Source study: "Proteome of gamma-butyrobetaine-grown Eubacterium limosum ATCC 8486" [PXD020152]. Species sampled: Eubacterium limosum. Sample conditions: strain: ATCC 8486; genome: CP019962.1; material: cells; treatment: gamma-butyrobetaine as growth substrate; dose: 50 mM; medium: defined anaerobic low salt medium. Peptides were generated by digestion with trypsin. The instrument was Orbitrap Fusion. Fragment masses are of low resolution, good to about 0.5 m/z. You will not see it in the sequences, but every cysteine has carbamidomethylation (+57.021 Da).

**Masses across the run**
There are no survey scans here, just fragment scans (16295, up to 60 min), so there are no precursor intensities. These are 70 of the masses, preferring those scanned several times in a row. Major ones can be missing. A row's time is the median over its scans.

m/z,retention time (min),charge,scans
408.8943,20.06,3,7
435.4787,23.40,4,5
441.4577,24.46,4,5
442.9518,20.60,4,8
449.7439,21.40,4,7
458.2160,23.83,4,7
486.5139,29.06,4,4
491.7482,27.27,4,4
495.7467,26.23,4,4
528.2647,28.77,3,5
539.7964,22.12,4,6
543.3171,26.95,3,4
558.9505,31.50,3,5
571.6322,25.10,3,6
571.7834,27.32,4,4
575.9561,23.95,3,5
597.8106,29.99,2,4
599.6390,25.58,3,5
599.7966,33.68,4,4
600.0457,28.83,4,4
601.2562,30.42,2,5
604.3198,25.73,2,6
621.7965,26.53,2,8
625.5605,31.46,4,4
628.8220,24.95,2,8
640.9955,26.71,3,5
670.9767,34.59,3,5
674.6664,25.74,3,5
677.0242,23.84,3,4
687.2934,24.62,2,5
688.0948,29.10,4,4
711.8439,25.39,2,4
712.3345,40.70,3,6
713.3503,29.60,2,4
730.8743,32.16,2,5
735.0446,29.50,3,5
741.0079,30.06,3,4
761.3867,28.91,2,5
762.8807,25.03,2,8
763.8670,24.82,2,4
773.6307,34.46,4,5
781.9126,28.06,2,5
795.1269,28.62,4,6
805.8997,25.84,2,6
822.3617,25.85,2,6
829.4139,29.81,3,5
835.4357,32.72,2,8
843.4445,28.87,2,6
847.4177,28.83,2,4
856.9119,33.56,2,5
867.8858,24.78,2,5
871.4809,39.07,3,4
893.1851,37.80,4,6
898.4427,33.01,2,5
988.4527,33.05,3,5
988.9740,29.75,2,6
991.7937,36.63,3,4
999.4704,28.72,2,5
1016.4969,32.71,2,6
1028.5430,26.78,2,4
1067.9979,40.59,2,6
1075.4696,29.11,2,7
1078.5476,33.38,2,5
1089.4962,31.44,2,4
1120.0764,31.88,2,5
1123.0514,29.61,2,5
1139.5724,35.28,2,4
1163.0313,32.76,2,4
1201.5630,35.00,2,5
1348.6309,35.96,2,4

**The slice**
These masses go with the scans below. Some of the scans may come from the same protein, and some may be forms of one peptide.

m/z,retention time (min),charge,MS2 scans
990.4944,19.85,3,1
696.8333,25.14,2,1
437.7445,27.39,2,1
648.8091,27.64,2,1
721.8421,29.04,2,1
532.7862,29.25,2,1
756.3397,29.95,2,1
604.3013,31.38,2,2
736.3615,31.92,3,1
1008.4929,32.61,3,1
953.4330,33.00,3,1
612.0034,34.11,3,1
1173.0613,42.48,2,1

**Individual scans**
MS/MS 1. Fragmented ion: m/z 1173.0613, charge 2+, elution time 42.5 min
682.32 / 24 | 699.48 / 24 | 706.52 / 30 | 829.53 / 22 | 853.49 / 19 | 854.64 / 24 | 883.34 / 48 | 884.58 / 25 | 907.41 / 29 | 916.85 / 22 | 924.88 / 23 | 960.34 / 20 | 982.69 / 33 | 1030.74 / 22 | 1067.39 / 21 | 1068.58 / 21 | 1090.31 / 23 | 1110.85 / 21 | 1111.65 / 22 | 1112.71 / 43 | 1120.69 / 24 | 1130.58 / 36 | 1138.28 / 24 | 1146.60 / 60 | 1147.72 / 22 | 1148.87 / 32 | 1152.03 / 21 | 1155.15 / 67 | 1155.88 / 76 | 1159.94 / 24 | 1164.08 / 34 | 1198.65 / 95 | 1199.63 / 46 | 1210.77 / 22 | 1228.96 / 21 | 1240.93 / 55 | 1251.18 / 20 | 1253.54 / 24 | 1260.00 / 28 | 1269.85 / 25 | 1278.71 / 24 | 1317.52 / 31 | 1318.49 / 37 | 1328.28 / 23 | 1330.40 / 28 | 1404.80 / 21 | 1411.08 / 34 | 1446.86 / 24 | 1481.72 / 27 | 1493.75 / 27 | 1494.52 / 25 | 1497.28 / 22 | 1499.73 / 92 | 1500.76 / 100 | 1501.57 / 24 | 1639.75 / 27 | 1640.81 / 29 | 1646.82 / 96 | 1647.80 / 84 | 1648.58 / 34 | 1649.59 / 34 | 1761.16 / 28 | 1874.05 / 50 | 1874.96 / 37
What each peak is:
b7-17: 682.32
b7: 699.48
y6: 706.52
b8-17: 829.53
y7: 853.49
y8: 982.69
y9: 1111.65
p-18^2: 1164.08
y10: 1198.65
y10+i: 1199.63
y13-18: 1481.72
y13: 1499.73
y13+i: 1500.76
b15: 1639.75
b15+i: 1640.81
y14: 1646.82
y14+i: 1647.80
y16: 1874.05
y16+i: 1874.96
Proposed sequence: SDGVINLFSDVSEEFSLFDPK
Confidence in the match: fairly high, 90%
Also possible: n/a
From: Type I restriction enzyme endonuclease subunit (B2M23_14885, A0AAC9QW72)

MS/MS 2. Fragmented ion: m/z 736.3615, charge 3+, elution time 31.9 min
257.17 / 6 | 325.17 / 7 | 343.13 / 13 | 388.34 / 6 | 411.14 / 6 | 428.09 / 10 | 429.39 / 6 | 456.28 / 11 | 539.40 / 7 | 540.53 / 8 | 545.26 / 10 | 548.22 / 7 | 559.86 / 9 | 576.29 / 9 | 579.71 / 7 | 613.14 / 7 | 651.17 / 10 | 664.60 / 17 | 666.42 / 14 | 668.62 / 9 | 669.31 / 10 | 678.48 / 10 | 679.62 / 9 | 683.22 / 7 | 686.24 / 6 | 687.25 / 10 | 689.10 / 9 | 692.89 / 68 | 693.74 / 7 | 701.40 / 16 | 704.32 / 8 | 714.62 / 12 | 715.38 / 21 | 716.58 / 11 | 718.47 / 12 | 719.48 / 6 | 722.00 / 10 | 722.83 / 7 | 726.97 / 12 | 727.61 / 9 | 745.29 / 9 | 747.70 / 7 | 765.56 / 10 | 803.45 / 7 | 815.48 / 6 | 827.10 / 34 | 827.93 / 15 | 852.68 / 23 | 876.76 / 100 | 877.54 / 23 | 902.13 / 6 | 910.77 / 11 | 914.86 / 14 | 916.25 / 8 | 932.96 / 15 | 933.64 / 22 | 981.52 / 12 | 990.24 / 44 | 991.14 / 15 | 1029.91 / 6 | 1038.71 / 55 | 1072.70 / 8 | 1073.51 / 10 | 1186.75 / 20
What each peak is:
b3-18: 325.17
b3: 343.13
y4: 388.34
b4: 456.28
b9^2: 545.26
y10^2: 559.86
y6: 666.42
b11^2: 678.48
y12^2: 689.10
y18^3: 692.89
b6-17: 701.40
b6: 718.47
b6+i: 719.48
b12^2: 722.00
y13^2: 745.29
y7: 765.56
y14^2: 827.10
y15^2: 876.76
b15^2: 910.77
y16^2: 932.96
y9 or b17^2: 981.52
y17^2: 990.24
y18^2: 1038.71
Proposed sequence: MPNIVYLEEHESVYDAAVK
Confidence in the match: high, 99%
Also possible: n/a
From: Transcriptional regulator (B2M23_15655, A0AAC9QWH3)

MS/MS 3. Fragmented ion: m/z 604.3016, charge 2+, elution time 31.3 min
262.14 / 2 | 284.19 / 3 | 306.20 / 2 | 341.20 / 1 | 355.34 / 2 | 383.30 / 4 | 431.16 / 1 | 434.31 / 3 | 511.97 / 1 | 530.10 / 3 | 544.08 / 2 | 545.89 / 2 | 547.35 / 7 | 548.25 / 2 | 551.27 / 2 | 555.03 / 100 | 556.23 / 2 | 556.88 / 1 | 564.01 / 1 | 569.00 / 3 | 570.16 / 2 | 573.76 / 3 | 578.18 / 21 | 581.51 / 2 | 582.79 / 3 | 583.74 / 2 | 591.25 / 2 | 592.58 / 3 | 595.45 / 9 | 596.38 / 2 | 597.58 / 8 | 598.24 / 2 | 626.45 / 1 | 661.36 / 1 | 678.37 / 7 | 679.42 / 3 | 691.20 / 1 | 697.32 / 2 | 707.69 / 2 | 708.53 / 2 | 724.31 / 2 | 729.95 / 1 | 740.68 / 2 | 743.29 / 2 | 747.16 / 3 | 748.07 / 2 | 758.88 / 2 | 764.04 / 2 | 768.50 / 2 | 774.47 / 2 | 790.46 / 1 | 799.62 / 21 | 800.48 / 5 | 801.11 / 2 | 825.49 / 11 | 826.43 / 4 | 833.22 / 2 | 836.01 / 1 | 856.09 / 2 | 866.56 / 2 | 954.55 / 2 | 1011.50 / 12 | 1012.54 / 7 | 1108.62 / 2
What each peak is:
y2: 306.20
b4: 383.30
y3: 434.31
y9-18^2: 545.89
y4: 547.35
y4+i: 548.25
y9^2: 555.03
p-18^2: 595.45
y5: 678.37
y5+i: 679.42
y6: 825.49
y6+i: 826.43
y7: 954.55
y8: 1011.50
y8+i: 1012.54
Proposed sequence: VPGEFMLQMR
Confidence in the match: high, 99%
Also possible: n/a
From: Sulfite reductase subunit C (asrC, A0AAC9QX12)

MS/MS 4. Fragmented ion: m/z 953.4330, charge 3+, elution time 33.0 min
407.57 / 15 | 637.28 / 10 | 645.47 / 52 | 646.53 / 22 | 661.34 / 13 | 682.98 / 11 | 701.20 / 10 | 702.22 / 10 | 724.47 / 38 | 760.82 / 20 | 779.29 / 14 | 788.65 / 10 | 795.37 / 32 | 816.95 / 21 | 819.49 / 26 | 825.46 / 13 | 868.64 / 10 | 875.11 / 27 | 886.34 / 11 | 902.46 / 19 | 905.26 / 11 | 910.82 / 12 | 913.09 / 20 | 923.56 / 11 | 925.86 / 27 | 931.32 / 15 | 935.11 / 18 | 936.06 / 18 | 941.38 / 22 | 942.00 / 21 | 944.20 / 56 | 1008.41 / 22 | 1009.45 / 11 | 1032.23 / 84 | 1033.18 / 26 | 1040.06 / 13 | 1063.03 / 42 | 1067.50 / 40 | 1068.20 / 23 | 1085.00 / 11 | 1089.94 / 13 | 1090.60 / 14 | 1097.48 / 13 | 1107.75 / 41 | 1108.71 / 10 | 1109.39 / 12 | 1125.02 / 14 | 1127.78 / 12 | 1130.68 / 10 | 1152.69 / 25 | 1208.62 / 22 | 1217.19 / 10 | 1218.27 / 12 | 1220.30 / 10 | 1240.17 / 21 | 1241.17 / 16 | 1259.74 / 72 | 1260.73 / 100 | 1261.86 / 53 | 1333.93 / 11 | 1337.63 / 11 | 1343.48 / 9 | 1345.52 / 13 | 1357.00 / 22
What each peak is:
y5: 637.28
y6: 724.47
y14^2: 760.82
b7: 779.29
y7: 795.37
b15^2: 819.49
y15^2: 825.46
y16^2: 875.11
y17^2: 910.82
b17^2: 925.86
y9: 1008.41
y9+i: 1009.45
b19^2: 1032.23
y19^2: 1040.06
b20^2: 1067.50
y10-17: 1090.60
y10: 1107.75
y10+i: 1108.71
b10: 1109.39
b11: 1208.62
y23^2: 1240.17
b12: 1337.63
Proposed sequence: NTYLDN(deam)GCVAVEGNEIVNVASTEEMK selected as M+1
Confidence in the match: medium, 80%
Also possible: N(deam)TYLDNGCVAVEGNEIVNVASTEEMK selected as M+1, very low, 10%
From: Aminohydrolase SsnA (ssnA, A0ABT5UMT8)

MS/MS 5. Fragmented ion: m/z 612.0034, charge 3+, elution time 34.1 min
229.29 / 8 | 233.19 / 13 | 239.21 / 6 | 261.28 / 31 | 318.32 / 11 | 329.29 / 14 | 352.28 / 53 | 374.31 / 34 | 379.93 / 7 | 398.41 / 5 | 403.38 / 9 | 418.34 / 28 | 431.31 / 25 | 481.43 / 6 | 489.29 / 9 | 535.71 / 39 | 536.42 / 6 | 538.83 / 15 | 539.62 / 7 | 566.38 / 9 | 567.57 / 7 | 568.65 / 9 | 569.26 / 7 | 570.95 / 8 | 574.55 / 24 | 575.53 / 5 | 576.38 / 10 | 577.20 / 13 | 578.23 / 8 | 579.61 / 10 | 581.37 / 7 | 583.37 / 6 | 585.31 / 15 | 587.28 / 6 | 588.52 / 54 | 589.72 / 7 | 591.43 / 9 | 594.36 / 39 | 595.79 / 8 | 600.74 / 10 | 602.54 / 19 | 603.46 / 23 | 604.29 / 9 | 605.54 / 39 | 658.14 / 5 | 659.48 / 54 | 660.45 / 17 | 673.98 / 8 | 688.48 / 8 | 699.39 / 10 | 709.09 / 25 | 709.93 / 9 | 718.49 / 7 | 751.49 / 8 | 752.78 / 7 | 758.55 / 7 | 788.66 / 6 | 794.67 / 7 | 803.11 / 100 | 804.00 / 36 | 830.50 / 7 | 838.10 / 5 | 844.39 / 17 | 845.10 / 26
What each peak is:
y8^2: 379.93
y4: 418.34
y5: 489.29
b10^2: 538.83
y11^2: 568.65
b6-17: 583.37
b11^2: 588.52
y6: 602.54
y7: 659.48
y7+i: 660.45
b7: 699.39
b14^2: 709.09
y8: 758.55
b17^2: 844.39
Proposed sequence: DKEGGLVVDYVGIASALK
Confidence in the match: high, 99%
Also possible: n/a
From: Type I restriction enzyme endonuclease subunit (B2M23_14885, A0AAC9QW72)

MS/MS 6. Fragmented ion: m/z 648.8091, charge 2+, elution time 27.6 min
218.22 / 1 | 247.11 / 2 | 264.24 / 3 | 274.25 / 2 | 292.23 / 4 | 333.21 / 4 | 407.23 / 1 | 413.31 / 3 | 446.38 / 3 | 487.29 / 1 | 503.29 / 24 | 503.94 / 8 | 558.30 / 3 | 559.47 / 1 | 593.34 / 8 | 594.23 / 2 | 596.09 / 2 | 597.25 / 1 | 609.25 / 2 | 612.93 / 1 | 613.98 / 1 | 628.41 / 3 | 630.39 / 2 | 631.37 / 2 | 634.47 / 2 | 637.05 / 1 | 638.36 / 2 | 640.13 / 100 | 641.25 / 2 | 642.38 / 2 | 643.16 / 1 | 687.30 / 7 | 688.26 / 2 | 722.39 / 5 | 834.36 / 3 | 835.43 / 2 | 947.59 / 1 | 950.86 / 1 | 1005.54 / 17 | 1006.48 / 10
What each peak is:
y2: 218.22
a2: 264.24
b2: 292.23
y3: 333.21
y4: 446.38
y9^2: 503.29
b5-17: 558.30
b5-17+i: 559.47
y5: 593.34
y5+i: 594.23
p-18^2: 640.13
b6-17: 687.30
b6-17+i: 688.26
y6: 722.39
b7-17: 834.36
b7-17+i: 835.43
y9: 1005.54
y9+i: 1006.48
Proposed sequence: QYPDAEFIDAK
Confidence in the match: high, 99%
Also possible: n/a
From: Aminohydrolase SsnA (ssnA, A0ABT5UMT8)

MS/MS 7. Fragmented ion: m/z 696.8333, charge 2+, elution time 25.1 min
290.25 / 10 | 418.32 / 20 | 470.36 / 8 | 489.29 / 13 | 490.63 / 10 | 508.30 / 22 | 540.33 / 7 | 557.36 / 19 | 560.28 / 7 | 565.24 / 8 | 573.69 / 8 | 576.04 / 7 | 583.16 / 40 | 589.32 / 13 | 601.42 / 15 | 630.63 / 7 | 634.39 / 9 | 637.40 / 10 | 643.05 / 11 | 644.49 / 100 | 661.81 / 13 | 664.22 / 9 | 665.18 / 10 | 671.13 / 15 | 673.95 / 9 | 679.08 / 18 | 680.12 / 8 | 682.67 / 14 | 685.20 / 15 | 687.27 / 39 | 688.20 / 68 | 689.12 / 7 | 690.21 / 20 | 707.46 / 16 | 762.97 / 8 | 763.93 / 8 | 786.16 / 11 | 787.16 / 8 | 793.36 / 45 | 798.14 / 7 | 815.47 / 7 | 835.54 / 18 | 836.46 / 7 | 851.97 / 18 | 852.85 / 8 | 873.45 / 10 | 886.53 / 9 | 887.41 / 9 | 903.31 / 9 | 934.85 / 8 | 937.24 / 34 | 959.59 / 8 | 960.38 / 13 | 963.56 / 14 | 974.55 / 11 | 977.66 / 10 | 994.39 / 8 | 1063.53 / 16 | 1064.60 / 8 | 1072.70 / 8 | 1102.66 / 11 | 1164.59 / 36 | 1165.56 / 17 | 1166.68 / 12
What each peak is: nothing assigned
Proposed sequence: no reliable match

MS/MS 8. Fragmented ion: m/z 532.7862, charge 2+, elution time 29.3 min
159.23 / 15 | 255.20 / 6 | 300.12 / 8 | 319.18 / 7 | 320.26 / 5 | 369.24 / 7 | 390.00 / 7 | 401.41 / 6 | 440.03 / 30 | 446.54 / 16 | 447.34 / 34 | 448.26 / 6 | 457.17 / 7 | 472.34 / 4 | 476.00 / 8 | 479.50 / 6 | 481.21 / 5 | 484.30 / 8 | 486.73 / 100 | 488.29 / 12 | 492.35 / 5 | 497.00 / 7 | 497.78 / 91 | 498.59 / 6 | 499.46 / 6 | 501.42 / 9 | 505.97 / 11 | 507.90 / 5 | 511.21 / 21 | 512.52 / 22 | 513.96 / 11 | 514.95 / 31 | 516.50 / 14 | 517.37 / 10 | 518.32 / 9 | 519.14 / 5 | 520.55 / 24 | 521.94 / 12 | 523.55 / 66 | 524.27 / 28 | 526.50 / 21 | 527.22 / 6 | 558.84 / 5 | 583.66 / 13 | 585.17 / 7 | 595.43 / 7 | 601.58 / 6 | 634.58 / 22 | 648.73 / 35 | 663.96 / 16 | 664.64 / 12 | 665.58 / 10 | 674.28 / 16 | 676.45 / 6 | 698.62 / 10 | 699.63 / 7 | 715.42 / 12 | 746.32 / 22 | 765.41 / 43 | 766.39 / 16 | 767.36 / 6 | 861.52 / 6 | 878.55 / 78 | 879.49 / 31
What each peak is:
a2: 159.23
b3: 300.12
y3: 319.18
b4: 401.41
y8^2: 440.03
b5-18: 484.30
p-18^2: 523.55
b7: 746.32
y7: 765.41
y7+i: 766.39
y8: 878.55
y8+i: 879.49
Proposed sequence: SVITTMIN(deam)GK
Confidence in the match: fairly high, 95%
Also possible: n/a
From: Aminohydrolase SsnA (ssnA, A0ABT5UMT8)

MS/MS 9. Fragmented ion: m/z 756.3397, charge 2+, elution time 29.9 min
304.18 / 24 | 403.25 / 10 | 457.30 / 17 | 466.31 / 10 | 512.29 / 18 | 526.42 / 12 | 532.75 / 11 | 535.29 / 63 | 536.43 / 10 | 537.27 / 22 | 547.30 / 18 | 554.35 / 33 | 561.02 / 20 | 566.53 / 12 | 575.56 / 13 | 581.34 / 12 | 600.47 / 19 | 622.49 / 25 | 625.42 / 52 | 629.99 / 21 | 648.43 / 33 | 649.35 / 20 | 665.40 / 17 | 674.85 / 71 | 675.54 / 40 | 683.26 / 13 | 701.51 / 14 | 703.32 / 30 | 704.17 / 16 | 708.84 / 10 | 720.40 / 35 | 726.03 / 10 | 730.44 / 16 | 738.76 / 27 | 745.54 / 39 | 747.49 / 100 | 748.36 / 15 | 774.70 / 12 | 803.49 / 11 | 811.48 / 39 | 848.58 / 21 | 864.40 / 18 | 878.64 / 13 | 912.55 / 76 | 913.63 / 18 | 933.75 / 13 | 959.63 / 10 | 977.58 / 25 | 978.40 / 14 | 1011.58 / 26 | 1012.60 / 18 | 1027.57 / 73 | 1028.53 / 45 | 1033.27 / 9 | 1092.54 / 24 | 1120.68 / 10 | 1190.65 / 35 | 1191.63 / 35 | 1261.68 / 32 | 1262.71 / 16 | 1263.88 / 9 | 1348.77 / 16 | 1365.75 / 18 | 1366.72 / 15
What each peak is:
b3-18: 304.18
y3-17: 403.25
a4: 457.30
y4: 535.29
y4+i: 536.43
b5: 600.47
y5: 648.43
y11^2: 674.85
b6-18: 683.26
b6: 701.51
p-18^2: 747.49
y6: 811.48
b7: 864.40
y7: 912.55
y7+i: 913.63
b8: 977.58
b8+i: 978.40
y8: 1027.57
y8+i: 1028.53
b9: 1092.54
y9: 1190.65
y10: 1261.68
y10+i: 1262.71
y11: 1348.77
b11: 1365.75
b11+i: 1366.72
Proposed sequence: YSAYDTYIDCIK
Confidence in the match: high, 99%
Also possible: n/a
From: Aminohydrolase SsnA (ssnA, A0ABT5UMT8)

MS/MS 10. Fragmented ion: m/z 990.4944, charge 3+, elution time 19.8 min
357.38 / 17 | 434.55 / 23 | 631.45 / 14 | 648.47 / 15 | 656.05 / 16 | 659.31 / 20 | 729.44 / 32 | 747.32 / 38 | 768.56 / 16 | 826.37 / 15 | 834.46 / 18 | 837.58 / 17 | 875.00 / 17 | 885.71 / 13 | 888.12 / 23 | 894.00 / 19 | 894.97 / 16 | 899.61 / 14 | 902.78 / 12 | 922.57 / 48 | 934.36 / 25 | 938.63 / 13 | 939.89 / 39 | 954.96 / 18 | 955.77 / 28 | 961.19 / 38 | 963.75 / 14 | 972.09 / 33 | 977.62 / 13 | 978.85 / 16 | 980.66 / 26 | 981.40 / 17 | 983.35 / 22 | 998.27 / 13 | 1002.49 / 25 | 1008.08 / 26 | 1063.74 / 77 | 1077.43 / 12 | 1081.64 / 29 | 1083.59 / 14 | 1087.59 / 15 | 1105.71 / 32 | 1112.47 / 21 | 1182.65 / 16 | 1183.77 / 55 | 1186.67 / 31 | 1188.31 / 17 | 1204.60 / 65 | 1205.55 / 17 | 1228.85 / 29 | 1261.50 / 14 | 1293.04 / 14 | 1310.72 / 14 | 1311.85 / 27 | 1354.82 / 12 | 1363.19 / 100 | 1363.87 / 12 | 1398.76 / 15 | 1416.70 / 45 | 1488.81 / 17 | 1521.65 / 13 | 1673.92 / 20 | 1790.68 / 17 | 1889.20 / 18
What each peak is: nothing assigned
Proposed sequence: unknown

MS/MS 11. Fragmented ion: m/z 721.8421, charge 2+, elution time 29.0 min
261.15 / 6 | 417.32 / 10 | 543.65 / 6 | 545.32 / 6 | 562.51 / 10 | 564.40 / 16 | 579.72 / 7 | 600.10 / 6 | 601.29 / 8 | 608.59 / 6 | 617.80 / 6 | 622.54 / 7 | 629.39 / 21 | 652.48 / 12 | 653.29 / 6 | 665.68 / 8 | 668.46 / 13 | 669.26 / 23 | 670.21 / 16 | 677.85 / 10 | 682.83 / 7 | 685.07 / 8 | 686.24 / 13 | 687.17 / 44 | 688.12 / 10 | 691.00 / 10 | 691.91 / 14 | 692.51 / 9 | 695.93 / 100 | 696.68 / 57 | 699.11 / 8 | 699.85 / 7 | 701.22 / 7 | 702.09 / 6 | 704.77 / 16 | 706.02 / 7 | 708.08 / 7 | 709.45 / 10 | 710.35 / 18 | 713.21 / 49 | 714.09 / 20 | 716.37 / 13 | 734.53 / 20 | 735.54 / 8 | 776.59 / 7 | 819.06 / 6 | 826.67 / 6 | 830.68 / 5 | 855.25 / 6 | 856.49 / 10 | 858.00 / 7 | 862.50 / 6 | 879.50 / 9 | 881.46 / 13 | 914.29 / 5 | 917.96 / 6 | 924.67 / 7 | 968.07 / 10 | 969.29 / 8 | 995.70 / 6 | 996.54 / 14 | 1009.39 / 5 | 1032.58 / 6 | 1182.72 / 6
What each peak is:
y2: 261.15
y4: 417.32
b5-17: 545.32
y5: 564.40
y11^2: 629.39
b6: 709.45
p-18^2: 713.21
y7: 734.53
y7+i: 735.54
b8-17: 862.50
b8: 879.50
y8: 881.46
y9: 996.54
b11: 1182.72
Proposed sequence: ANFNDFGIM(ox)GVNK
Confidence in the match: high, 99%
Also possible: n/a
From: Sulfite reductase subunit C (asrC, A0AAC9QX12)

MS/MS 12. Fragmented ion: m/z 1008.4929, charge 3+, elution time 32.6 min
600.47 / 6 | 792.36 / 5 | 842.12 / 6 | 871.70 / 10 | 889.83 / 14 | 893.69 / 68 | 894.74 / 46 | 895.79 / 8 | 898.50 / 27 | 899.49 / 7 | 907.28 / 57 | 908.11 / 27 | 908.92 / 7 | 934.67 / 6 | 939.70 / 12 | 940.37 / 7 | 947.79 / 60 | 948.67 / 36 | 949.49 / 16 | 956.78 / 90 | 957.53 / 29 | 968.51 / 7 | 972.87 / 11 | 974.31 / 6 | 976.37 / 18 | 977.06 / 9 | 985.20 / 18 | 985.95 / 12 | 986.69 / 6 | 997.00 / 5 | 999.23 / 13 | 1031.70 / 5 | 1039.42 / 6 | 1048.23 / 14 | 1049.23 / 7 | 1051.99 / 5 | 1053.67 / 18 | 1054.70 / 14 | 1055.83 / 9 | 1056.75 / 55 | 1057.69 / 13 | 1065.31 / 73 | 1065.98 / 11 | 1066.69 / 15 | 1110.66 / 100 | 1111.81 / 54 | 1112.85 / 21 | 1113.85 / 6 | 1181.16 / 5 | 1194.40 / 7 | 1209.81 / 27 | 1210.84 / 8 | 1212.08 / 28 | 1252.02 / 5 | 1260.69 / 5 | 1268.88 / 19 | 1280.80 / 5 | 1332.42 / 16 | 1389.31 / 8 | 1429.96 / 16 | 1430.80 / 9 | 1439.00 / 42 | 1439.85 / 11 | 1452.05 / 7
What each peak is:
y5: 600.47
y8: 893.69
y8+i: 894.74
b8: 898.50
b8+i: 899.49
b17^2: 907.28
y9: 1053.67
y9+i: 1054.70
b20-18^2: 1056.75
b20^2: 1065.31
y10: 1110.66
y10+i: 1111.81
y22^2: 1181.16
y11: 1209.81
y11+i: 1210.84
b23^2: 1212.08
b24^2: 1268.88
y12: 1280.80
b26^2: 1389.31
b27-18^2: 1429.96
b27^2: 1439.00
Proposed sequence: DTNTMVVHNPESN(deam)MGNAVGCPPVLQLVK selected as M+1
Confidence in the match: low, 45%
Also possible: DTNTMVVHNPESNMGN(deam)AVGCPPVLQLVK selected as M+1, low, 40%
From: Aminohydrolase SsnA (ssnA, A0ABT5UMT8)

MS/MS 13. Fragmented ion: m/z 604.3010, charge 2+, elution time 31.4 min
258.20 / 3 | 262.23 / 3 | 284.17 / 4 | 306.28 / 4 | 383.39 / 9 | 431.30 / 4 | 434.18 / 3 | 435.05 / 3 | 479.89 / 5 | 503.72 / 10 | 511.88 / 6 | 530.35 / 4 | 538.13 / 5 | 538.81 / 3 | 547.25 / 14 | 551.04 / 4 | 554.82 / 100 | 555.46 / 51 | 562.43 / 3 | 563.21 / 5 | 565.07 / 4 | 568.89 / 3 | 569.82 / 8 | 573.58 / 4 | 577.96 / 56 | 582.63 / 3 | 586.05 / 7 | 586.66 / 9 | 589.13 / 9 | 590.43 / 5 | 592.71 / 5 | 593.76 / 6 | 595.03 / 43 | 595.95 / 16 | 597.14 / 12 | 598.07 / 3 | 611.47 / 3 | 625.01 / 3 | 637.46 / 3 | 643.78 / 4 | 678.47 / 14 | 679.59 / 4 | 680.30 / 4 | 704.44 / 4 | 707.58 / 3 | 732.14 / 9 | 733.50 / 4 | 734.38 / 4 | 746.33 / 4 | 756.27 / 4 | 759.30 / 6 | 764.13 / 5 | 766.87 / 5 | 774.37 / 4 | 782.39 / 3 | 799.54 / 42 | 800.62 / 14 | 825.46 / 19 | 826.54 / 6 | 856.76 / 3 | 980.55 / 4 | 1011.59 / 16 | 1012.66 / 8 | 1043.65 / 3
Same precursor as scan 3 and at about the same time. Shared peaks include that scan's b4, y2, y4, y5, y6, y8 and y9^2.
What each peak is:
y2: 306.28
b4: 383.39
y4: 547.25
y9^2: 554.82
p-18^2: 595.03
y5: 678.47
y5+i: 679.59
y6: 825.46
y6+i: 826.54
y8: 1011.59
y8+i: 1012.66
Proposed sequence: VPGEFMLQMR
Confidence in the match: high, 99%
Also possible: n/a
From: Sulfite reductase subunit C (asrC, A0AAC9QX12)

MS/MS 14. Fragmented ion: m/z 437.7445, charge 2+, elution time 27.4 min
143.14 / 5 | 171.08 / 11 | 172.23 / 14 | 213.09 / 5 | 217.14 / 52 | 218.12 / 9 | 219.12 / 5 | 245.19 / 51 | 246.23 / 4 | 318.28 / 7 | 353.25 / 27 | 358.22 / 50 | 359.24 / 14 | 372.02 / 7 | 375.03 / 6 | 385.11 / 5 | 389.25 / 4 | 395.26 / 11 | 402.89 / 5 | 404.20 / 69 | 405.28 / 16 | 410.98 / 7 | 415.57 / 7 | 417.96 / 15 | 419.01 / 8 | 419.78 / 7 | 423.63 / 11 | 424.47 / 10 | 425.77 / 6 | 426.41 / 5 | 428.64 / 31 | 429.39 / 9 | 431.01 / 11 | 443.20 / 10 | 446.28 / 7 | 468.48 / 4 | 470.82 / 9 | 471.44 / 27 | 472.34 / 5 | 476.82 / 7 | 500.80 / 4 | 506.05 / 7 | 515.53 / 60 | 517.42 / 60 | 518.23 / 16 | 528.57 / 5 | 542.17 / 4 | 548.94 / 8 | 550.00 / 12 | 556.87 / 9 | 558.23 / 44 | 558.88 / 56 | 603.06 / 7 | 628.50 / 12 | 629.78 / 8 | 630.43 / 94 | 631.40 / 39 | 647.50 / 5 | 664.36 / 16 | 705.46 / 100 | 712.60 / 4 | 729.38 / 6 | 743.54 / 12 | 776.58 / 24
What each peak is:
a2: 217.14
b2: 245.19
b3: 358.22
b3+i: 359.24
y4: 404.20
y4+i: 405.28
p-18^2: 428.64
b4: 471.44
b4+i: 472.34
y5: 517.42
y5+i: 518.23
b5: 528.57
y6: 630.43
y6+i: 631.40
y7: 743.54
Proposed sequence: MILIGN(deam)GR
Confidence in the match: fairly high, 90%
Also possible: n/a
From: Aminohydrolase SsnA (ssnA, A0ABT5UMT8)

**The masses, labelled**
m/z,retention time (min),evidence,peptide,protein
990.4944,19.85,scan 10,unknown,-
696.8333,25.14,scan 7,unknown,-
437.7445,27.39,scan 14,MILIGN(deam)GR,ssnA
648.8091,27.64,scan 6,QYPDAEFIDAK,ssnA
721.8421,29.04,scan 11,ANFNDFGIM(ox)GVNK,asrC
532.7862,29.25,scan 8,SVITTMIN(deam)GK,ssnA
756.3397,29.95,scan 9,YSAYDTYIDCIK,ssnA
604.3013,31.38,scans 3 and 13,VPGEFMLQMR,asrC
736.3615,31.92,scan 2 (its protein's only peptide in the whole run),MPNIVYLEEHESVYDAAVK,Transcriptional regulator (A0AAC9QWH3) (rests on one peptide)
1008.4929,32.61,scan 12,DTNTMVVHNPESN(deam)MGNAVGCPPVLQLVK selected as M+1 (uncertain),ssnA
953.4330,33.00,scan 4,NTYLDN(deam)GCVAVEGNEIVNVASTEEMK selected as M+1 (uncertain),ssnA
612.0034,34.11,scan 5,DKEGGLVVDYVGIASALK,Type I restriction enzyme endonuclease subunit (A0AAC9QW72)
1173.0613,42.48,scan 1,SDGVINLFSDVSEEFSLFDPK,Type I restriction enzyme endonuclease subunit (A0AAC9QW72)

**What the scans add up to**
- Scans 1 and 5: 2 peptides of Type I restriction enzyme endonuclease subunit (B2M23_14885, A0AAC9QW72). These scans cover residues 654-671 and 815-835 of its 1045 residues.
- Scans 3, 11 and 13: 2 peptides of Sulfite reductase subunit C (asrC, A0AAC9QX12). These scans cover residues 20-29 and 159-171 of its 347 residues.
- Scans 4, 6, 8, 9, 12 and 14: 6 peptides of Aminohydrolase SsnA (ssnA, A0ABT5UMT8). These scans cover residues 1-8, 16-41, 43-53, 108-119, 274-301 and 401-410 of its 444 residues.